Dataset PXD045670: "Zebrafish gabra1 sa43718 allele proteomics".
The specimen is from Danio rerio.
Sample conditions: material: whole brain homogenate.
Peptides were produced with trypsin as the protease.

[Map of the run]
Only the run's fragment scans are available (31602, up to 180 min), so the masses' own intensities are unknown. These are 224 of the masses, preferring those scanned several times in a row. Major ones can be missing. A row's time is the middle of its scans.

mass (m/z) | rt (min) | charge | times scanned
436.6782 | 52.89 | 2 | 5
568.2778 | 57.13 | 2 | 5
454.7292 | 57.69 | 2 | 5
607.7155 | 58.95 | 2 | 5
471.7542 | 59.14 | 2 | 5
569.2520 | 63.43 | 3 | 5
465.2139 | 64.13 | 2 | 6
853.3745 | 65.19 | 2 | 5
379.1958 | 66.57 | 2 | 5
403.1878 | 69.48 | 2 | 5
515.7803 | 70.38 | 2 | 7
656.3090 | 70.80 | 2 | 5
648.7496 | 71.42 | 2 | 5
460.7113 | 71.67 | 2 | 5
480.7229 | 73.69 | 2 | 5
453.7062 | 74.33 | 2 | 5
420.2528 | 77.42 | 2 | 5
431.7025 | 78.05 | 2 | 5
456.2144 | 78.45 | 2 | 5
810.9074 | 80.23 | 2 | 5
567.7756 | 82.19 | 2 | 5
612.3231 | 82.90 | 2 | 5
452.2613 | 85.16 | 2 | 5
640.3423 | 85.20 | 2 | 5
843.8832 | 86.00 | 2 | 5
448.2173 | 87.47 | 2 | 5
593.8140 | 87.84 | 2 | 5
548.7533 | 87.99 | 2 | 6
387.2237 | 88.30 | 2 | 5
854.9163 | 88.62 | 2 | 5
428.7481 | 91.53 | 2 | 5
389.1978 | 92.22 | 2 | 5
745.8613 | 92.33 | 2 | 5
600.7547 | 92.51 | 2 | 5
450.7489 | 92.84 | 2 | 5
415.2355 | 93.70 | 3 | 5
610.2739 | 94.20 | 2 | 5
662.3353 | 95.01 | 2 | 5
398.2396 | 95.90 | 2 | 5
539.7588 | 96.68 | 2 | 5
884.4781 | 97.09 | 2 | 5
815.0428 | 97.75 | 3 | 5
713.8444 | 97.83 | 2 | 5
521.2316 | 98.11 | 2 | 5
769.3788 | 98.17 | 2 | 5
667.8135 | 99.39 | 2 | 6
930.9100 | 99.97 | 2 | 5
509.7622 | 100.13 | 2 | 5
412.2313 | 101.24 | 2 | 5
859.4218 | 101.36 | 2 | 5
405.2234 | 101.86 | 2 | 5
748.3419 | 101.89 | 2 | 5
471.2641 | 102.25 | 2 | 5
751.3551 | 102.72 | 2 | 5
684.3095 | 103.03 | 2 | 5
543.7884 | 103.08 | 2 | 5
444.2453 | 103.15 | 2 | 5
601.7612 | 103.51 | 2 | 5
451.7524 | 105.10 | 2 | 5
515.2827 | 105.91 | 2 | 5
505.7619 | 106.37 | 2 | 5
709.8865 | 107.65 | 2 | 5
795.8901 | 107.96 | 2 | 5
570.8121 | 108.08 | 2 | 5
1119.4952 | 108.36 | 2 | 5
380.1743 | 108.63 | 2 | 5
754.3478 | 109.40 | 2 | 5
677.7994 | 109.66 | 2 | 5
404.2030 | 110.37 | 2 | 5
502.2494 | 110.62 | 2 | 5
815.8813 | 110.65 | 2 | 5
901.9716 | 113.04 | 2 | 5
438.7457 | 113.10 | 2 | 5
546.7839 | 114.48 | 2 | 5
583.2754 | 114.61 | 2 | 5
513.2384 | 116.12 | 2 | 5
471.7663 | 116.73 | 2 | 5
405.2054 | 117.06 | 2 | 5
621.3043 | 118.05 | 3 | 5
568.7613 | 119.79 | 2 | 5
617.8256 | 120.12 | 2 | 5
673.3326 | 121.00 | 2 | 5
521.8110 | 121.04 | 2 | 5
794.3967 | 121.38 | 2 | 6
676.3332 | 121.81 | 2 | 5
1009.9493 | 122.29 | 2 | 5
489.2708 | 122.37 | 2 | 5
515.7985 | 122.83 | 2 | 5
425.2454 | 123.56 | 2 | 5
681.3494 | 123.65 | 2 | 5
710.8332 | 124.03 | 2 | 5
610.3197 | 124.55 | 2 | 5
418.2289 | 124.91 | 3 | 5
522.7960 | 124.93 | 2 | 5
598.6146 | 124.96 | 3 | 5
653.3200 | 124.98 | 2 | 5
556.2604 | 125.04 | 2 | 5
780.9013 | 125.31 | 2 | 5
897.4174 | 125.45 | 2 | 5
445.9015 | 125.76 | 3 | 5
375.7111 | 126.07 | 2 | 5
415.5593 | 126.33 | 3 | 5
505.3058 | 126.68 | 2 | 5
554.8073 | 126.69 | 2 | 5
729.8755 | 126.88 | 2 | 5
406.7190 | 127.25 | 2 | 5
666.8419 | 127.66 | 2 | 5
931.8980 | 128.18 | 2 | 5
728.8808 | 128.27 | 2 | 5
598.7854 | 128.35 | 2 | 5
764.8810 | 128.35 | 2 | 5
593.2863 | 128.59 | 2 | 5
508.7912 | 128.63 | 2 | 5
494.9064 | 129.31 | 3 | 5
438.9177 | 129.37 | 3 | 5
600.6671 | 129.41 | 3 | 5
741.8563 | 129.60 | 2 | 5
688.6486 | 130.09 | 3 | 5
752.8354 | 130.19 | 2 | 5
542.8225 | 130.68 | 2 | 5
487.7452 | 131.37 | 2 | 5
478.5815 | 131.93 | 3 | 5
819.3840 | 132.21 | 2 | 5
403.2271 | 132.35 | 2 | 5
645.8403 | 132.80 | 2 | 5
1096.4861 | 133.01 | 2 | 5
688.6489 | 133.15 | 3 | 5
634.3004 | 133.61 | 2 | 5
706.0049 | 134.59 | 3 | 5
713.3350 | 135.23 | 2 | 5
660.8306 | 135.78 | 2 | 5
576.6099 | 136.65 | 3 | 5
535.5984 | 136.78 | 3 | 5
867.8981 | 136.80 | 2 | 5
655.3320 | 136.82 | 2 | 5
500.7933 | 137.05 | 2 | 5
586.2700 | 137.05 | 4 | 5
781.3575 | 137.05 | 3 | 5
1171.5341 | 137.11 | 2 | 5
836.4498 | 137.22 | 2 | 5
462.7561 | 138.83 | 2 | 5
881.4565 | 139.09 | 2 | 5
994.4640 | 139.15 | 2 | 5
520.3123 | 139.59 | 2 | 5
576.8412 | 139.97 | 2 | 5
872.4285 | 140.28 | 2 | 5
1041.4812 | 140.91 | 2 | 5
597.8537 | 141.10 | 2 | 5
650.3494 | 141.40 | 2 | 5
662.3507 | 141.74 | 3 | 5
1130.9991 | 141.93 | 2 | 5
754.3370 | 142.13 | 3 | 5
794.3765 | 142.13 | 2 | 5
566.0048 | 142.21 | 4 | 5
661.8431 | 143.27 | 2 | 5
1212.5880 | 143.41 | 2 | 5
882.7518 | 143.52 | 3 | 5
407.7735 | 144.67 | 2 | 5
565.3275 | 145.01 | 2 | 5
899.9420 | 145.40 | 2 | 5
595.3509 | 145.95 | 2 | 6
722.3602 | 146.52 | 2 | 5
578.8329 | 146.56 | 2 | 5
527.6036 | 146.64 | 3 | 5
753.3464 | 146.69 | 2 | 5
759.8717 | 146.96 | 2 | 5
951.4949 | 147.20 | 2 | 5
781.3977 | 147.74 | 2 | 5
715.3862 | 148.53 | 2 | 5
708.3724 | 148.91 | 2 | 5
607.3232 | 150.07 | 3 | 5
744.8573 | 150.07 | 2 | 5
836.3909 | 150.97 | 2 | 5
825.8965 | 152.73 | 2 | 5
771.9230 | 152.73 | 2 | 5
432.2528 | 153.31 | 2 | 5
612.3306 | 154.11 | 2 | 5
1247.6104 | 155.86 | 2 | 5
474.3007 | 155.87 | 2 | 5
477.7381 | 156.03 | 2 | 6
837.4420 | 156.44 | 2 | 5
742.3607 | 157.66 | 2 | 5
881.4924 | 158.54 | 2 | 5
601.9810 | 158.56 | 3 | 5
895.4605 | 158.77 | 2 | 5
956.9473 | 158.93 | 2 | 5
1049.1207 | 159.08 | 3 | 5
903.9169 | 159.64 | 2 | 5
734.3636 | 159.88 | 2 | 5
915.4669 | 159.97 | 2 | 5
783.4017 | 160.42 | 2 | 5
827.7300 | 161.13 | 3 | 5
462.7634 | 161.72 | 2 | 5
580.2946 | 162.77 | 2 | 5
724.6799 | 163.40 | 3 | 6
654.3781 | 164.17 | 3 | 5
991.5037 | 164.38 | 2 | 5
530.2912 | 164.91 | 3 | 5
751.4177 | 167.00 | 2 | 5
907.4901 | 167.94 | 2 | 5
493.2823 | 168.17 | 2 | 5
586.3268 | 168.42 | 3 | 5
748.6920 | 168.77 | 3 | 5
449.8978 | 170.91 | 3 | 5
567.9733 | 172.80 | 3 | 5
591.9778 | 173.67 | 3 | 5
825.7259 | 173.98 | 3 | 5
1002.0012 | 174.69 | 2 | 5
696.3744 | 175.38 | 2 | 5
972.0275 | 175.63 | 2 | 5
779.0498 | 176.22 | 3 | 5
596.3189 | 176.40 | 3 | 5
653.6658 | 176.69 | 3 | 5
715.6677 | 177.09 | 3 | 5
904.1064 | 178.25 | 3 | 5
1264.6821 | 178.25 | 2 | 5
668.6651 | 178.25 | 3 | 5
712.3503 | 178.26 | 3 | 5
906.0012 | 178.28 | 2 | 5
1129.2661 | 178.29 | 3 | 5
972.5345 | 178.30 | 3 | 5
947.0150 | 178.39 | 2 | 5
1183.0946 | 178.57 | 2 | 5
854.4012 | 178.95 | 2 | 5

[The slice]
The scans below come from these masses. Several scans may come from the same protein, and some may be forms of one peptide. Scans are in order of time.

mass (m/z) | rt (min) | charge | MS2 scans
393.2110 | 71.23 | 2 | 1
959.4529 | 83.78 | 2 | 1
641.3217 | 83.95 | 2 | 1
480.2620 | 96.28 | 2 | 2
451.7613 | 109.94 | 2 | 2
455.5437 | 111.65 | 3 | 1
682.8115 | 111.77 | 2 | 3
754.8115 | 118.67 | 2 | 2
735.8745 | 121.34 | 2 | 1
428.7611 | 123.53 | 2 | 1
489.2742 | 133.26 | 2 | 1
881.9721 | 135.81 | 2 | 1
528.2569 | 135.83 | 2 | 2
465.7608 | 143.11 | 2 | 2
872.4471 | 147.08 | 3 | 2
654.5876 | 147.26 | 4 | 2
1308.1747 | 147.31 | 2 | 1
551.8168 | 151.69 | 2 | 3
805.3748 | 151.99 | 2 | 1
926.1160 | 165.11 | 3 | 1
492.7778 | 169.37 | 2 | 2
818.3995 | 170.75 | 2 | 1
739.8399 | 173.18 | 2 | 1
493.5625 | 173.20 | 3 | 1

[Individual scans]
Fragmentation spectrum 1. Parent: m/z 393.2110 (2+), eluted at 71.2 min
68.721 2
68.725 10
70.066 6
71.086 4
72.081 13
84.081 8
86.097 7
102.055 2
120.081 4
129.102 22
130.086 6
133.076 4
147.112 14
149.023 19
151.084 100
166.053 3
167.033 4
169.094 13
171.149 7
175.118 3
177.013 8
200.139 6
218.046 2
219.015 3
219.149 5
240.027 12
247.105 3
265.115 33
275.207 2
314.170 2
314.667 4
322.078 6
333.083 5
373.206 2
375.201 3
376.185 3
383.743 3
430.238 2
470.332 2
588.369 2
Assignments: y1 at 147.11; y3 at 376.19; b2 at 169.09; y1-H2O at 129.10; y1-NH3 at 130.09; b2-H2O at 151.08; imm. P at 70.07; imm. K-NH3 at 84.08; imm. L/I at 86.10
Proposed sequence: APQLNDK 85%; alternatively none of these 15%
Source protein: Synaptotagmin-15 isoform X1 (syt15, A0AC58GYJ4)

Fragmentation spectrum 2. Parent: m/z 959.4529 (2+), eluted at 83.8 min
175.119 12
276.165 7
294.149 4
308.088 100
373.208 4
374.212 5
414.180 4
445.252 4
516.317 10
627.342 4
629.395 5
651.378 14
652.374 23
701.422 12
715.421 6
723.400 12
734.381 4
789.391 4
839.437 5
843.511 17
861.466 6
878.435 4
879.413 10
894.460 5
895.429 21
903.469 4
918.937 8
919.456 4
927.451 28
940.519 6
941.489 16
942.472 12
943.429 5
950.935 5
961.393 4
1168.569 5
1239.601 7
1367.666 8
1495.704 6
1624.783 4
Assignments: y2 at 294.15; b5 at 627.34; b7 at 839.44; b10 at 1168.57; b11 at 1239.60; b12 at 1367.67; b13 at 1495.70; b14 at 1624.78; prec-NH3^2+ at 950.94
Proposed sequence: VLEREPDNSQAQQEM(+15.99)K 90%
Source protein: DnaJ homolog subfamily C member 7 (dnajc7, A0A0R4IFJ1)

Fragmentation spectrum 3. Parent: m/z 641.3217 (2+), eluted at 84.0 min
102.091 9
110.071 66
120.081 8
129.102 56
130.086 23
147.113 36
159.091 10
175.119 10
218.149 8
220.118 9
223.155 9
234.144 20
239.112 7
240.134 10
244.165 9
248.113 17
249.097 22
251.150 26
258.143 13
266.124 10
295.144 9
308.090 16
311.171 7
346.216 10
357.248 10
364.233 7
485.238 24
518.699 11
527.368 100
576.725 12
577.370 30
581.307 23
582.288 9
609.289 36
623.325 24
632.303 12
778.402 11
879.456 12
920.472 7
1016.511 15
Assignments: y1 at 147.11; y2 at 234.14; y7 at 778.40; y8 at 879.46; y9 at 1016.51; b2 at 266.12; y1-H2O at 129.10; y1-NH3 at 130.09; b2-H2O at 248.11; b2-NH3 at 249.10; internal GLS-H2O at 240.13; internal GLS at 258.14; imm. H at 110.07; imm. W at 159.09
Proposed sequence: QHHTTGLSWSK 99%
Source protein: Adenylyl cyclase-associated protein (cap1, Q6YBS2)

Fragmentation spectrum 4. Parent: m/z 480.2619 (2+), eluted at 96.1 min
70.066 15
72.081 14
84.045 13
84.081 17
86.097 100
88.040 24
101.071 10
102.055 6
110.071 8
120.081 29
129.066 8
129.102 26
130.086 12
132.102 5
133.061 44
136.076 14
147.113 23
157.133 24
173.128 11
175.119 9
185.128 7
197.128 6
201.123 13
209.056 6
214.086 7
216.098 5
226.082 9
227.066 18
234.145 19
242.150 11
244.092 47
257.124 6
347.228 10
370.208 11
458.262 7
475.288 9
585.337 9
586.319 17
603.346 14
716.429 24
Assignments: y1 at 147.11; y2 at 234.15; y3 at 347.23; y4 at 475.29; y5 at 603.35; y6 at 716.43; b2 at 244.09; y1-H2O at 129.10; y1-NH3 at 130.09; y4-NH3 at 458.26; y5-H2O at 585.34; y5-NH3 at 586.32; b2-H2O at 226.08; b2-NH3 at 227.07; a1 at 88.04; a2 at 216.10; internal LS-CO at 173.13; internal LS at 201.12; internal QI at 242.15; internal QQ at 257.12; internal QIQ at 370.21; imm. Q-NH3 at 84.05; imm. K-NH3 at 84.08; imm. L/I at 86.10; imm. Q at 101.07
Proposed sequence: DQIQQLSK 99%
Source protein: Dystroglycan 1 (dag1, Q8JHU7)

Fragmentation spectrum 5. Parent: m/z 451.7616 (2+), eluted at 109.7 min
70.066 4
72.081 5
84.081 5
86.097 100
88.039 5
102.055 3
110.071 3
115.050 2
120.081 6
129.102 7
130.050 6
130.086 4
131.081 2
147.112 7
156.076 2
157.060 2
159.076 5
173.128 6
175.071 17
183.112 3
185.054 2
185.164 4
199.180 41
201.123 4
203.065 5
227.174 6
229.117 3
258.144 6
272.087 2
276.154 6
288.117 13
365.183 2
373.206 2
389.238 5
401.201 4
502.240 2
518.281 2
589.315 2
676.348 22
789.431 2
Assignments: y1 at 147.11; y2 at 276.15; y3 at 389.24; y4 at 518.28; y5 at 589.32; y6 at 676.35; y7 at 789.43; b2 at 227.17; y1-H2O at 129.10; y1-NH3 at 130.09; y2-H2O at 258.14; a2 at 199.18; internal SA-CO at 131.08; internal SA at 159.08; internal IS-CO at 173.13; internal IS-H2O at 183.11; internal IS at 201.12; internal SAE at 288.12; internal ISAE at 401.20; imm. K-NH3 at 84.08; imm. L/I at 86.10; imm. E at 102.06
Proposed sequence: LISAEIEK 99%
Source protein: KH domain-containing, RNA-binding, signal transduction-associated protein 1 (khdrbs1b, Q6NW62)

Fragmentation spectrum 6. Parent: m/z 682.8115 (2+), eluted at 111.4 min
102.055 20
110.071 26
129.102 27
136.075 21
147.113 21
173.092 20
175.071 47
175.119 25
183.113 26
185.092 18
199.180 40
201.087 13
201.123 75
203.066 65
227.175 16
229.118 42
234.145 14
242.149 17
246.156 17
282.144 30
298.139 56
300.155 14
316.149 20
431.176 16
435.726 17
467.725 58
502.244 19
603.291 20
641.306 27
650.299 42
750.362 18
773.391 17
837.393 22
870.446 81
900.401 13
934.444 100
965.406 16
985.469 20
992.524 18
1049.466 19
Assignments: y1 at 147.11; y4 at 502.24; y5 at 603.29; y6 at 750.36; y7 at 837.39; y8 at 934.44; y8^2+ at 467.73; y9 at 1049.47; b2 at 203.07; b3 at 316.15; b4 at 431.18; y1-H2O at 129.10; y7-CH4SO at 773.39; y8-CH4SO at 870.45; y8-CH4SO^2+ at 435.73; y9-CH4SO at 985.47; b3-H2O at 298.14; a2 at 175.07; internal SL-H2O at 183.11; internal PS at 185.09; internal SL at 201.12; internal LD at 229.12; internal PSFTHA at 641.31; imm. H at 110.07
Proposed sequence: DSLDPSFTHAM(+15.99)K 99%
Source protein: KH domain-containing, RNA-binding, signal transduction-associated protein 1 (khdrbs1b, Q6NW62)

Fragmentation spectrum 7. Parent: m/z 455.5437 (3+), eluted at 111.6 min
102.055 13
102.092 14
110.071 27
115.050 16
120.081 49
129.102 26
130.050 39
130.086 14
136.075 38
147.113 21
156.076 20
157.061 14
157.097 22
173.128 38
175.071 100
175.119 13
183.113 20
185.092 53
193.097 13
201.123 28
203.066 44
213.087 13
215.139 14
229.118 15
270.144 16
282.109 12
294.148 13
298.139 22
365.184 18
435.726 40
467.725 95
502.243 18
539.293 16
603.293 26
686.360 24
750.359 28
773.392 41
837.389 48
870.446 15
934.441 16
Same neutral mass as scan 6, in a different charge state and at about the same time. Shared peaks include scan 6's b2, y1, y4, y5, y6, y7, y8 and y8^2+.
Assignments: y1 at 147.11; y2 at 294.15; y3 at 365.18; y4 at 502.24; y5 at 603.29; y6 at 750.36; y7 at 837.39; y8 at 934.44; y8^2+ at 467.73; b2 at 203.07; y1-H2O at 129.10; y1-NH3 at 130.09; y5-CH4SO at 539.29; y6-CH4SO at 686.36; y7-CH4SO at 773.39; y8-CH4SO at 870.45; y8-CH4SO^2+ at 435.73; b3-H2O at 298.14; a2 at 175.07; internal PS-CO at 157.10; internal SL-CO at 173.13; internal SL-H2O at 183.11; internal PS at 185.09; internal SL at 201.12; internal DP at 213.09; internal LD at 229.12; imm. H at 110.07; imm. F at 120.08
Proposed sequence: DSLDPSFTHAM(+15.99)K 99%
Source protein: KH domain-containing, RNA-binding, signal transduction-associated protein 1 (khdrbs1b, Q6NW62)

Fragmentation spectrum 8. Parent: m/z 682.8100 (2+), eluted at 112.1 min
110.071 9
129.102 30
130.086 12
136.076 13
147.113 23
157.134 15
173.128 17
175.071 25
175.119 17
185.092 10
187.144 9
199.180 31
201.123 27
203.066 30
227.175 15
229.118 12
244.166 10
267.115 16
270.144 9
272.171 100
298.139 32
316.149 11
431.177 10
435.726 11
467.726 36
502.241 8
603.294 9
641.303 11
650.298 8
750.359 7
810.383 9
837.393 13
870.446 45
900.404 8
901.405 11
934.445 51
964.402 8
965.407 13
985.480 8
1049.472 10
Same precursor as scan 6. Shared peaks include that scan's y1, y4, y5, y6, y7, y8, y8^2+ and y9.
Assignments: y1 at 147.11; y4 at 502.24; y5 at 603.29; y6 at 750.36; y7 at 837.39; y8 at 934.45; y8^2+ at 467.73; y9 at 1049.47; b2 at 203.07; b3 at 316.15; b4 at 431.18; y1-H2O at 129.10; y1-NH3 at 130.09; y8-CH4SO at 870.45; y8-CH4SO^2+ at 435.73; b3-H2O at 298.14; a2 at 175.07; internal PSFTHA at 641.30; imm. H at 110.07
Proposed sequence: DSLDPSFTHAM(+15.99)K 99%
Source protein: KH domain-containing, RNA-binding, signal transduction-associated protein 1 (khdrbs1b, Q6NW62)

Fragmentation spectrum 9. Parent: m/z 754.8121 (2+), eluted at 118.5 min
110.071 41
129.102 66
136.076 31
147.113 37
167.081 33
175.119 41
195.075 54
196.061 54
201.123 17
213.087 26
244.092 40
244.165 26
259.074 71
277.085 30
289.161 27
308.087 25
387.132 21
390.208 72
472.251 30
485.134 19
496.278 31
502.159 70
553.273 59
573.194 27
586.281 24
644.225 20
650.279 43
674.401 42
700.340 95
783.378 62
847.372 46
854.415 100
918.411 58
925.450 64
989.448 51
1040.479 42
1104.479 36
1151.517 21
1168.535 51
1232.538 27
Assignments: y1 at 175.12; y2 at 289.16; y3 at 390.21; y4 at 553.27; y5 at 700.34; y6 at 847.37; y7 at 918.41; y8 at 989.45; y9 at 1104.48; y10 at 1232.54; b2 at 277.09; y6-CH4SO at 783.38; y7-CH4SO at 854.42; y8-CH4SO at 925.45; y9-CH4SO at 1040.48; y10-CH4SO at 1168.54; b2-CH4SO at 213.09; b2-H2O at 259.07; b3-H2O at 387.13; b4-H2O at 502.16; b5-H2O at 573.19; b6-H2O at 644.23; internal QD at 244.09; imm. Y at 136.08
Proposed sequence: EM(+15.99)QDAAM(+15.99)FYTNR 99%
Source protein: Adenylyl cyclase-associated protein (cap1, Q6YBS2)

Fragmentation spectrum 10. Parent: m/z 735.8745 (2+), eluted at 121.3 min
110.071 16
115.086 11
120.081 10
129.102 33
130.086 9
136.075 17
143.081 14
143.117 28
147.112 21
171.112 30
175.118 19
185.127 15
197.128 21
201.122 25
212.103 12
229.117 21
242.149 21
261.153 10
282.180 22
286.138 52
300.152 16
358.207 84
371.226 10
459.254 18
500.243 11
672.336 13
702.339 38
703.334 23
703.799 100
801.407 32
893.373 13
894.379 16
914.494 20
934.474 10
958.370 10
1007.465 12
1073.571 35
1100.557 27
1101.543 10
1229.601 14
Assignments: y1 at 147.11; y3 at 261.15; y4 at 358.21; y5 at 459.25; y7 at 702.34; y8 at 801.41; y9 at 914.49; y11 at 1100.56; y12 at 1229.60; b2 at 143.08; b3 at 242.15; y1-H2O at 129.10; y1-NH3 at 130.09; a2 at 115.09; internal PGG at 212.10; internal VEG at 286.14; internal AVE at 300.15
Proposed sequence: AAVEGELVNETPGGK 99%
Source protein: G patch domain-containing 8 (gpatch8, I3IS56)

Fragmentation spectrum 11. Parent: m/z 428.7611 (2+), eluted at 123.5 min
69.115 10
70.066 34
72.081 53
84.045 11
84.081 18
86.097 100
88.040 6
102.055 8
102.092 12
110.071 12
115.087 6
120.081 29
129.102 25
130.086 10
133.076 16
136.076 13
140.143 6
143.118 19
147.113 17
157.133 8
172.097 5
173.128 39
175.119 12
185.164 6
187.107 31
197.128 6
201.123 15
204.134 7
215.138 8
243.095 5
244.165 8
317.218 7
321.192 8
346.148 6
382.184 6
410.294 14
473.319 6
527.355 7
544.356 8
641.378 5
Assignments: y1 at 147.11; y2 at 204.13; y3 at 317.22; y5 at 527.36; b2 at 201.12; y1-H2O at 129.10; y1-NH3 at 130.09; y2-NH3 at 187.11; a2 at 173.13; imm. P at 70.07; imm. E-H2O at 84.05; imm. K-NH3 at 84.08; imm. L/I at 86.10; imm. E at 102.06
Proposed sequence: SIEPILGK 85%; alternatively SLPELGLK 10%
Source protein: Caveolin (cav2, Q6IQM8)

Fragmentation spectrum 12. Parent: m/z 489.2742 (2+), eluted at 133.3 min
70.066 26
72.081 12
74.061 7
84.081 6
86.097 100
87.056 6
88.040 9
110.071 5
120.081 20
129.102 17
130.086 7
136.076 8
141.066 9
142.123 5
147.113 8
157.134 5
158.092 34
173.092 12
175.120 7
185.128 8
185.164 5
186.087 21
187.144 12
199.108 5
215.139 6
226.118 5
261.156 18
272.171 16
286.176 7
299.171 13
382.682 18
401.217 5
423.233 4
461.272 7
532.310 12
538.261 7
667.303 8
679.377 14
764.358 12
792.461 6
Assignments: y1 at 147.11; y2 at 261.16; y4 at 461.27; y5 at 532.31; y6 at 679.38; y7 at 792.46; b2 at 186.09; b3 at 299.17; y1-H2O at 129.10; y1-NH3 at 130.09; a1 at 87.06; a2 at 158.09; internal AL-CO at 157.13; internal AL at 185.13; imm. K-NH3 at 84.08; imm. L/I at 86.10; imm. F at 120.08
Proposed sequence: NALFASINK 99%
Source protein: Adenylyl cyclase-associated protein (cap1, Q6YBS2)

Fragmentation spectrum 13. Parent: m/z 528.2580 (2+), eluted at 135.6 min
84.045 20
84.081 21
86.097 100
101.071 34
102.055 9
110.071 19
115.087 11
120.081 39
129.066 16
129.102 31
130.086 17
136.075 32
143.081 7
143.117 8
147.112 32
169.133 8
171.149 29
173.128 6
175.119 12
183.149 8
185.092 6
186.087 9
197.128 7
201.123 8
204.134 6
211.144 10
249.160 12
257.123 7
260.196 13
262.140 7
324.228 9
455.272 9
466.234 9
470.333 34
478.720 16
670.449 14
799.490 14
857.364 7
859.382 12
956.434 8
Assignments: y1 at 147.11; y2 at 262.14; y7 at 859.38; y8 at 956.43; y8^2+ at 478.72; b2 at 197.13; y1-H2O at 129.10; y1-NH3 at 130.09; a2 at 169.13; imm. K-NH3 at 84.08; imm. F at 120.08
Proposed sequence: VPSDTFFDK 99%
Source protein: Dystroglycan 1 (dag1, Q8JHU7)
Probably mixed in: AGQESLPILK [z=2] - b2 at 129.07; b3 at 257.12; y2 at 260.20; y4 at 470.33; y6 at 670.45; y7 at 799.49

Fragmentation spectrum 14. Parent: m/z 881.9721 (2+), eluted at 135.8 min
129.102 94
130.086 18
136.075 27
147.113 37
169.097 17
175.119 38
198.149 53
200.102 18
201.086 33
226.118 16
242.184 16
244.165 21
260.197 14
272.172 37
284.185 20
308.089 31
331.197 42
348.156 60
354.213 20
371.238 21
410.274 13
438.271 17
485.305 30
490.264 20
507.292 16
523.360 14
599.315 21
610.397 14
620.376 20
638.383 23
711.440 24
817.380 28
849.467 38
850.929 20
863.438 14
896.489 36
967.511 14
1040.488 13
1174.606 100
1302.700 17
Assignments: y1 at 147.11; y2 at 260.20; y4 at 485.31; y10 at 1174.61; y11 at 1302.70; b2 at 201.09; b3 at 348.16; y1-H2O at 129.10; y1-NH3 at 130.09; y2-H2O at 242.18; internal LKPA at 410.27; imm. Y at 136.08
Proposed sequence: EAFLKPAYTEQPQIK 99%
Source protein: Gamma-secretase subunit PEN-2 (psenen, Q8JHF0)

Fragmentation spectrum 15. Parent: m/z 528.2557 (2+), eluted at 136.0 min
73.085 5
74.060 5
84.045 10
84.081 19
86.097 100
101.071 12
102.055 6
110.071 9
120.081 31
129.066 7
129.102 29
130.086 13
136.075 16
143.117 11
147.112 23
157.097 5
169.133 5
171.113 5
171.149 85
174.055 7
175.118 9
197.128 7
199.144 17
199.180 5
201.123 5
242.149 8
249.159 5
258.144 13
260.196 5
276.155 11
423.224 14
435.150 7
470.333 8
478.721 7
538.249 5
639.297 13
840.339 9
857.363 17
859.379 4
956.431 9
Same precursor as scan 13 and at about the same time. Shared peaks include scan 13's b2, y1, y7, y8 and y8^2+.
Assignments: y1 at 147.11; y7 at 859.38; y8 at 956.43; y8^2+ at 478.72; b2 at 197.13; y1-H2O at 129.10; y1-NH3 at 130.09; a2 at 169.13; imm. T at 74.06; imm. K-NH3 at 84.08; imm. F at 120.08
Proposed sequence: VPSDTFFDK 90%
Source protein: Dystroglycan 1 (dag1, Q8JHU7)

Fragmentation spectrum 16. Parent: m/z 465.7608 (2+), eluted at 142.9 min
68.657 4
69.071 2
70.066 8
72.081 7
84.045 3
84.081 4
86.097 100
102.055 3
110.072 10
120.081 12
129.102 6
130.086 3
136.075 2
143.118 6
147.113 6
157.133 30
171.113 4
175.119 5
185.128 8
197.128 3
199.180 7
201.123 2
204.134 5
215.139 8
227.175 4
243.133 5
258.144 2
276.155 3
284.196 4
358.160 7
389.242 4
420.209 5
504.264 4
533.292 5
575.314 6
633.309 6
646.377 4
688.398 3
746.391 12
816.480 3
Assignments: y1 at 147.11; y2 at 276.16; y3 at 389.24; y4 at 504.26; y5 at 633.31; y6 at 746.39; b2 at 185.13; y1-H2O at 129.10; y1-NH3 at 130.09; y2-H2O at 258.14; a2 at 157.13; internal LL-CO at 199.18; internal LE-CO at 215.14; internal LL at 227.18; internal LE at 243.13; internal LED at 358.16; imm. E-H2O at 84.05; imm. K-NH3 at 84.08; imm. L/I at 86.10; imm. E at 102.06
Proposed sequence: ALLEDLEK 99%
Source protein: Serine/threonine-protein kinase PRP4 homolog (prpf4bb, A0AB32TIC0)
Probably mixed in: IGILITDGK [z=2] - b2 at 171.11; y2 at 204.13; b3 at 284.20; y4 at 420.21; y5 at 533.29; y6 at 646.38; y8 at 816.48

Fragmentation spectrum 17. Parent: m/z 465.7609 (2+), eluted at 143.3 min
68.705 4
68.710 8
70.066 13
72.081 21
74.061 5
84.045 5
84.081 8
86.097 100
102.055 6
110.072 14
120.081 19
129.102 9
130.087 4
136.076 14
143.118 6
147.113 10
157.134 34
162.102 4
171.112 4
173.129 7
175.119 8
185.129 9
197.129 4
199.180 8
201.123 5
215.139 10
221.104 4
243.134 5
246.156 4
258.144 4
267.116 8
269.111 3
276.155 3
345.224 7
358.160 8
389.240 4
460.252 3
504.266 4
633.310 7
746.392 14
Same precursor as scan 16 and at about the same time. The peaks in common include scan 16's b2, y1, y2, y3, y4, y5 and y6.
Assignments: y1 at 147.11; y2 at 276.16; y3 at 389.24; y4 at 504.27; y5 at 633.31; y6 at 746.39; b2 at 185.13; y1-H2O at 129.10; y1-NH3 at 130.09; y2-H2O at 258.14; a2 at 157.13; internal LE-CO at 215.14; internal LE at 243.13; internal LED at 358.16; imm. E-H2O at 84.05; imm. K-NH3 at 84.08; imm. L/I at 86.10; imm. E at 102.06
Proposed sequence: ALLEDLEK 99%
Source protein: Serine/threonine-protein kinase PRP4 homolog (prpf4bb, A0AB32TIC0)

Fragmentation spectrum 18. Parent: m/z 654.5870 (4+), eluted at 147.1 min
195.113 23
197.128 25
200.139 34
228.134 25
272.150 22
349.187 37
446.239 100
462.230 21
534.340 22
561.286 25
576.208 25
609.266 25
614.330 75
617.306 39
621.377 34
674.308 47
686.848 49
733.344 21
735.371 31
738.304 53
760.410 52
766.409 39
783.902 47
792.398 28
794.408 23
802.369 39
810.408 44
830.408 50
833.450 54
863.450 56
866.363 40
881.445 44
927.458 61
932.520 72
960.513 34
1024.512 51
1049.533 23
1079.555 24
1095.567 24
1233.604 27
Assignments: y7 at 830.41; y8 at 927.46; y9 at 1024.51; y10^2+ at 561.29; y13^2+ at 686.85; y14^2+ at 735.37; y15^2+ at 783.90; b11 at 810.41; b12 at 881.45; b14 at 1049.53; y7-CH4SO at 766.41; y9-CH4SO at 960.51; b11-H2O at 792.40; a3 at 228.13; internal PPPG at 349.19; internal PPPPG at 446.24
Proposed sequence: TGPVAAAAGGGAPAPPPPGPPPPPM(+15.99)DLNK 90%
Source protein: Adenylyl cyclase-associated protein (cap1, Q6YBS2)
Probably mixed in: GILHLSPDVYQEM(+15.99)EASR [z=3] - y4 at 462.23; b5 at 534.34; y5 at 609.27; y6 at 738.30; b8 at 833.45; y7 at 866.36; b9 at 932.52

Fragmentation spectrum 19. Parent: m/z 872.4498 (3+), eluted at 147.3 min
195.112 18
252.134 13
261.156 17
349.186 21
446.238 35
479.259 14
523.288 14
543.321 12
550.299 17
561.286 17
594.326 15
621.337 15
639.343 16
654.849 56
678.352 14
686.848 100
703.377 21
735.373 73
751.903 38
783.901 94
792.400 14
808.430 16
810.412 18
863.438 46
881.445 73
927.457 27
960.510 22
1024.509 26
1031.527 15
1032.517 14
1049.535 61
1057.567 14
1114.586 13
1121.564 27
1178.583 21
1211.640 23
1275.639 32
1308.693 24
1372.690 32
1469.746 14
Same neutral mass as scan 18, at another charge and at about the same time. Recurring here: scan 18's b12, b14, y8, y9, y10^2+, y13^2+, y14^2+ and y15^2+.
Assignments: y2 at 261.16; y8 at 927.46; y9 at 1024.51; y10 at 1121.56; y10^2+ at 561.29; y11 at 1178.58; y12 at 1275.64; y13 at 1372.69; y13^2+ at 686.85; y14 at 1469.75; y14^2+ at 735.37; y15^2+ at 783.90; b8 at 639.34; b11 at 810.41; b12 at 881.45; b14 at 1049.54; y9-CH4SO at 960.51; y10-CH4SO at 1057.57; y11-CH4SO at 1114.59; y12-CH4SO at 1211.64; y13-CH4SO at 1308.69; y13-CH4SO^2+ at 654.85; y14-CH4SO^2+ at 703.38; y15-CH4SO^2+ at 751.90; b6-H2O at 479.26; b7-H2O at 550.30; b8-H2O at 621.34; b9-H2O at 678.35; b11-H2O at 792.40; b12-H2O at 863.44; b14-H2O at 1031.53; internal PP at 195.11; internal PPG at 252.13; internal PPPG at 349.19; internal PPPPG at 446.24
Proposed sequence: TGPVAAAAGGGAPAPPPPGPPPPPM(+15.99)DLNK 90%
Source protein: Adenylyl cyclase-associated protein (cap1, Q6YBS2)

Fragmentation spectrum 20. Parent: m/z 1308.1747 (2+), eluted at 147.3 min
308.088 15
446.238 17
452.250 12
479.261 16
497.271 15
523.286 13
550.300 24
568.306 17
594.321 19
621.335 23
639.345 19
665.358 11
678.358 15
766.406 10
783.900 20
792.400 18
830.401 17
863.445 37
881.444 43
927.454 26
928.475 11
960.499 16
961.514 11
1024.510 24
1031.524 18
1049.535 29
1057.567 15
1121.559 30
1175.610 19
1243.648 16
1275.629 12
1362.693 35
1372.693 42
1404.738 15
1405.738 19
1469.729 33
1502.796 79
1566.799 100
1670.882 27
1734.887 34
Same neutral mass as scan 19, at another charge and at about the same time. Recurring here: that scan's b14, y8, y9, y10, y12, y13, y14 and y15^2+.
Assignments: y7 at 830.40; y8 at 927.45; y9 at 1024.51; y10 at 1121.56; y12 at 1275.63; y13 at 1372.69; y14 at 1469.73; y15 at 1566.80; y15^2+ at 783.90; y17 at 1734.89; y20^2+ at 960.50; b6 at 497.27; b7 at 568.31; b8 at 639.35; b12 at 881.44; b14 at 1049.54; b16 at 1243.65; y7-CH4SO at 766.41; y10-CH4SO at 1057.57; y14-CH4SO at 1405.74; y15-CH4SO at 1502.80; b6-H2O at 479.26; b7-H2O at 550.30; b8-H2O at 621.34; b9-H2O at 678.36; b11-H2O at 792.40; b12-H2O at 863.45; b14-H2O at 1031.52; b21-H2O at 1670.88; internal PPPPG at 446.24
Proposed sequence: TGPVAAAAGGGAPAPPPPGPPPPPM(+15.99)DLNK 90%
Source protein: Adenylyl cyclase-associated protein (cap1, Q6YBS2)

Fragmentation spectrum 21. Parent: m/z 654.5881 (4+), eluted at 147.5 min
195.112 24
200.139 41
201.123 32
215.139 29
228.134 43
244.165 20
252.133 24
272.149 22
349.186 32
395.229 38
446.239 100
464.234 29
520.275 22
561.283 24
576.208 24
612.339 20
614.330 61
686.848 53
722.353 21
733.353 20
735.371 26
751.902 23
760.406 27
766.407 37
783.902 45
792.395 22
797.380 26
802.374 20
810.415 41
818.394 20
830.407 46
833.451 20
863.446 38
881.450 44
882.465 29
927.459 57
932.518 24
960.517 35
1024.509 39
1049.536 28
Same neutral mass as scan 19, at another charge and at about the same time. Shared peaks include that scan's b12, b14, y8, y9, y10^2+, y13^2+, y14^2+ and y15^2+.
Assignments: y6 at 733.35; y7 at 830.41; y8 at 927.46; y8^2+ at 464.23; y9 at 1024.51; y10^2+ at 561.28; y13^2+ at 686.85; y14^2+ at 735.37; y15^2+ at 783.90; b11 at 810.42; b12 at 881.45; b14 at 1049.54; y7-CH4SO at 766.41; y9-CH4SO at 960.52; y15-CH4SO^2+ at 751.90; b11-H2O at 792.40; a3 at 228.13; internal PP at 195.11; internal PPG at 252.13; internal PPPG at 349.19; internal PPPPG at 446.24
Proposed sequence: TGPVAAAAGGGAPAPPPPGPPPPPM(+15.99)DLNK 90%
Source protein: Adenylyl cyclase-associated protein (cap1, Q6YBS2)

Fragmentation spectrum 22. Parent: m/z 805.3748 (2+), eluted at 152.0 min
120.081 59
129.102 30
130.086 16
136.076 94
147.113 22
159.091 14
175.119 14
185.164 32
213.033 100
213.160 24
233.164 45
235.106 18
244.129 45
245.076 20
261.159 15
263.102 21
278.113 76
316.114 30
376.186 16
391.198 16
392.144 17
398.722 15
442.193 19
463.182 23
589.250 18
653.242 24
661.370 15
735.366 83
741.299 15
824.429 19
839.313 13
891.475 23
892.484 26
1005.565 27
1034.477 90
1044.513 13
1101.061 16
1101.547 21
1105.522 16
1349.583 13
Assignments: y1 at 147.11; y6 at 735.37; y9 at 1034.48; y10 at 1105.52; y12 at 1349.58; b2 at 261.16; b3 at 376.19; y1-H2O at 129.10; y1-NH3 at 130.09; y3-H2O at 391.20; a2 at 233.16; internal DEA at 316.11; internal FDE at 392.14; internal DPTQ at 442.19; internal FDEA at 463.18; imm. F at 120.08
Proposed sequence: IFDEAPSDPTQDFK 90%
Source protein: Ubiquitin carboxyl-terminal hydrolase (usp5, Q1MT86)

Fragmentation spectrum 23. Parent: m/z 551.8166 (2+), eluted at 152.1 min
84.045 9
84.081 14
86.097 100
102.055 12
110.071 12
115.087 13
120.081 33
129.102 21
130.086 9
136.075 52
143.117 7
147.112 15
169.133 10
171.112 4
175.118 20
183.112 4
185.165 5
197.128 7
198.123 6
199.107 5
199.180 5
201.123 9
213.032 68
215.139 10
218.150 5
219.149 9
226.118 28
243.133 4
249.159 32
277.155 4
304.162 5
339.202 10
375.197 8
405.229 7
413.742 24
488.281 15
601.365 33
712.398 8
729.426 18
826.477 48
Assignments: y1 at 175.12; y2 at 304.16; y3 at 375.20; y4 at 488.28; y5 at 601.37; y6 at 729.43; y7 at 826.48; y7^2+ at 413.74; b2 at 277.16; y6-NH3 at 712.40; y7-NH3^2+ at 405.23; a2 at 249.16; internal PQ-CO at 198.12; internal PQ at 226.12; internal LPQ at 339.20; imm. E-H2O at 84.05; imm. L/I at 86.10; imm. E at 102.06; imm. Y at 136.08
Proposed sequence: YLPQLLAER 99%
Source protein: KH domain-containing, RNA-binding, signal transduction-associated protein 1 (khdrbs1b, Q6NW62)

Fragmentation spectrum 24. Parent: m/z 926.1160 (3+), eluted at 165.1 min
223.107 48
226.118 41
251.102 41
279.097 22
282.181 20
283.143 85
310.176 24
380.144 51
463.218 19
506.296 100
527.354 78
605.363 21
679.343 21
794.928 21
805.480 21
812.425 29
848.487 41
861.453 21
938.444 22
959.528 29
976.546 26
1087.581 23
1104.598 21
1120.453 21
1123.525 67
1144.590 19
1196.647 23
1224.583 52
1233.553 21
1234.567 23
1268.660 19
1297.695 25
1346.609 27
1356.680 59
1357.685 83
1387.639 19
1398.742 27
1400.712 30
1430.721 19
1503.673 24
Assignments: y5 at 527.35; y8 at 848.49; y9 at 976.55; y10 at 1104.60; y12 at 1430.72; b13 at 1346.61; y10-NH3 at 1087.58; a2 at 283.14; internal PLA at 282.18
Proposed sequence: YFDGSGGNNHALLYYQQTGYPLAVK 90%
Source protein: Ubiquitin carboxyl-terminal hydrolase (usp5, Q1MT86)

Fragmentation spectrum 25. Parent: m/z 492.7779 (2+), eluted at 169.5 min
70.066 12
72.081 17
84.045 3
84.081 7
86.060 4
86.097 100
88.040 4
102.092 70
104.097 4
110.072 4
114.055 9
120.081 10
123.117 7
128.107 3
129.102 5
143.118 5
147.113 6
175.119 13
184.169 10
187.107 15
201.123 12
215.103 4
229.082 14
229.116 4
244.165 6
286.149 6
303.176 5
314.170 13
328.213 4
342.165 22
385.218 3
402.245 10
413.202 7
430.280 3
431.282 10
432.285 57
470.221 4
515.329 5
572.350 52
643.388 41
Assignments: y1 at 175.12; y2 at 303.18; y3 at 402.25; y4 at 515.33; y5 at 572.35; y6 at 643.39; b1 at 114.06; b2 at 229.08; b3 at 342.17; b4 at 413.20; b5 at 470.22; y2-NH3 at 286.15; y3-NH3 at 385.22; a1 at 86.06; a3 at 314.17; internal DL-CO at 201.12; internal DL at 229.12; imm. V at 72.08; imm. Q-NH3 at 84.05; imm. L/I at 86.10; imm. D at 88.04
Proposed sequence: (+42.01)-ADLAGLVQR 99%
Source protein: Adenylyl cyclase-associated protein (cap1, Q6YBS2)

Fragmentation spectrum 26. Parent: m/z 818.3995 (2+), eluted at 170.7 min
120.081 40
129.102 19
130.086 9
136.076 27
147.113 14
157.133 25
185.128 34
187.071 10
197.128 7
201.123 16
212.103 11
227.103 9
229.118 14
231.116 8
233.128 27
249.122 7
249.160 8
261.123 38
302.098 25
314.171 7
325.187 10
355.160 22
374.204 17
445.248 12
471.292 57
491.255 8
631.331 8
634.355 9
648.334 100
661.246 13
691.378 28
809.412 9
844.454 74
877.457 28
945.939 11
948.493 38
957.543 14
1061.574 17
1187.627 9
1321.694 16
Assignments: y1 at 147.11; y5 at 648.33; y7 at 844.45; y8 at 957.54; y10 at 1187.63; b3 at 302.10; y1-H2O at 129.10; y1-NH3 at 130.09; b6-H2O at 661.25; internal PEQ at 355.16; imm. F at 120.08
Proposed sequence: DGEFTEIPVPEQFK 90%
Source protein: Adenylyl cyclase-associated protein (cap1, Q6YBS2)
Probably mixed in: IAEPYIAWGYPNLK [z=2] - b2 at 185.13; b3 at 314.17; y4 at 471.29; y5 at 634.36; y6 at 691.38; y7 at 877.46; y8 at 948.49; y9 at 1061.57; y11 at 1321.69

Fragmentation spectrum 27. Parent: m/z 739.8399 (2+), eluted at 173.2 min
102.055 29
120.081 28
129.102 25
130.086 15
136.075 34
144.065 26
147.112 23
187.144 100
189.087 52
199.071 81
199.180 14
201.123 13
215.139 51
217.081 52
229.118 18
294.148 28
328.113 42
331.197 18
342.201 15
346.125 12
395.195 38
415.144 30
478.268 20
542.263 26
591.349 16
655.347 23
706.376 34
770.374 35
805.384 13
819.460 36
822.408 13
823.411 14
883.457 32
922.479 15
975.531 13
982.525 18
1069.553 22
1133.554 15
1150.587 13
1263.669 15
Assignments: y1 at 147.11; y2 at 294.15; y3 at 395.20; y4 at 542.26; y5 at 655.35; y6 at 770.37; y7 at 883.46; y9 at 1133.55; b2 at 217.08; b3 at 346.13; y1-H2O at 129.10; y1-NH3 at 130.09; y3-CH4SO at 331.20; y4-CH4SO at 478.27; y5-CH4SO at 591.35; y6-CH4SO at 706.38; y7-CH4SO at 819.46; y8-CH4SO at 982.53; y9-CH4SO at 1069.55; b2-H2O at 199.07; b3-H2O at 328.11; b4-H2O at 415.14; a2 at 189.09; internal LD-CO at 201.12; internal LD at 229.12; internal LDL at 342.20; imm. E at 102.06; imm. F at 120.08; imm. Y at 136.08
Proposed sequence: DTESYLDLFTM(+15.99)K 99%
Source protein: KH domain-containing, RNA-binding, signal transduction-associated protein 1 (khdrbs1b, Q6NW62)

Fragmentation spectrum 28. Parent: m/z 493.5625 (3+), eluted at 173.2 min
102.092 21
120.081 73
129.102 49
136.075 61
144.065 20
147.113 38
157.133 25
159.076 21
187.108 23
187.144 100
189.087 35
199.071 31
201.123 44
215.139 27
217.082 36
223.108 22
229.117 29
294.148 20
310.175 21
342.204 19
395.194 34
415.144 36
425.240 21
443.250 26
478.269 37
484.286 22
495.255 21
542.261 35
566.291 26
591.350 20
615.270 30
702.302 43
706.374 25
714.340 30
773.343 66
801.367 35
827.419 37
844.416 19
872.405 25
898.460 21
Same neutral mass as scan 27, at another charge and at about the same time. The peaks in common include scan 27's b2, y1, y2, y3 and y4.
Assignments: y1 at 147.11; y2 at 294.15; y3 at 395.19; y4 at 542.26; b2 at 217.08; y1-H2O at 129.10; y4-CH4SO at 478.27; y5-CH4SO at 591.35; y6-CH4SO at 706.37; b2-H2O at 199.07; b4-H2O at 415.14; a2 at 189.09; internal LDL at 342.20; imm. F at 120.08; imm. Y at 136.08
Proposed sequence: DTESYLDLFTM(+15.99)K 90%
Source protein: KH domain-containing, RNA-binding, signal transduction-associated protein 1 (khdrbs1b, Q6NW62)

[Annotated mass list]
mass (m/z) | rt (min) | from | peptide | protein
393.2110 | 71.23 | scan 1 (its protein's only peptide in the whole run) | APQLNDK | syt15 (rests on one peptide)
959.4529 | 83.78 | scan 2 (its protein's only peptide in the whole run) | VLEREPDNSQAQQEM(+15.99)K | dnajc7 (rests on one peptide)
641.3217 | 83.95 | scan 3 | QHHTTGLSWSK | cap1
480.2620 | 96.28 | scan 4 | DQIQQLSK | dag1
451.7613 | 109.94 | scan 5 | LISAEIEK | khdrbs1b
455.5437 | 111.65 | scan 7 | DSLDPSFTHAM(+15.99)K | khdrbs1b
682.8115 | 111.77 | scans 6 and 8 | DSLDPSFTHAM(+15.99)K | khdrbs1b
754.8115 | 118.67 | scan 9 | EM(+15.99)QDAAM(+15.99)FYTNR | cap1
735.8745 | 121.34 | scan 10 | AAVEGELVNETPGGK | gpatch8
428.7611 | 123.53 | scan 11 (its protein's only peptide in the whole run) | SIEPILGK | cav2 (rests on one peptide)
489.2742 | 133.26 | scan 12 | NALFASINK | cap1
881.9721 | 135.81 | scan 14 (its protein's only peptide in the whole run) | EAFLKPAYTEQPQIK | psenen (rests on one peptide)
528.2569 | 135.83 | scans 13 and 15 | VPSDTFFDK | dag1
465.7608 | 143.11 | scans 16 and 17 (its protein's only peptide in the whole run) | ALLEDLEK | prpf4bb (rests on one peptide)
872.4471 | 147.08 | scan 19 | TGPVAAAAGGGAPAPPPPGPPPPPM(+15.99)DLNK | cap1
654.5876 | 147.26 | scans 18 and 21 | TGPVAAAAGGGAPAPPPPGPPPPPM(+15.99)DLNK | cap1
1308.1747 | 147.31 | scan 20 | TGPVAAAAGGGAPAPPPPGPPPPPM(+15.99)DLNK | cap1
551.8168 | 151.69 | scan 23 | YLPQLLAER | khdrbs1b
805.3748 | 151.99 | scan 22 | IFDEAPSDPTQDFK | usp5
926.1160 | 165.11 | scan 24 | YFDGSGGNNHALLYYQQTGYPLAVK | usp5
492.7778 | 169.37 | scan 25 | (+42.01)-ADLAGLVQR | cap1
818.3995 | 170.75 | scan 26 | DGEFTEIPVPEQFK | cap1
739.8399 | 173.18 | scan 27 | DTESYLDLFTM(+15.99)K | khdrbs1b
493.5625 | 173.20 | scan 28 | DTESYLDLFTM(+15.99)K | khdrbs1b

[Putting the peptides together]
- Scans 3, 9, 12, 18, 19, 20, 21, 25 and 26: 6 peptides of Adenylyl cyclase-associated protein (cap1, Q6YBS2). These scans cover residues 2-10, 153-164, 196-235, 247-255 and 433-446 of its 463 residues.
- Scans 4, 13 and 15: 2 peptides of Dystroglycan 1 (dag1, Q8JHU7). These scans cover residues 493-501 and 646-653 of its 866 residues.
- Scans 5, 6, 7, 8, 23, 27 and 28: 4 peptides of KH domain-containing, RNA-binding, signal transduction-associated protein 1 (khdrbs1b, Q6NW62). These scans cover residues 7-35 and 44-55 of its 352 residues.
- Scans 22 and 24: 2 peptides of Ubiquitin carboxyl-terminal hydrolase (usp5, Q1MT86). These scans cover residues 221-245 and 359-372 of its 853 residues.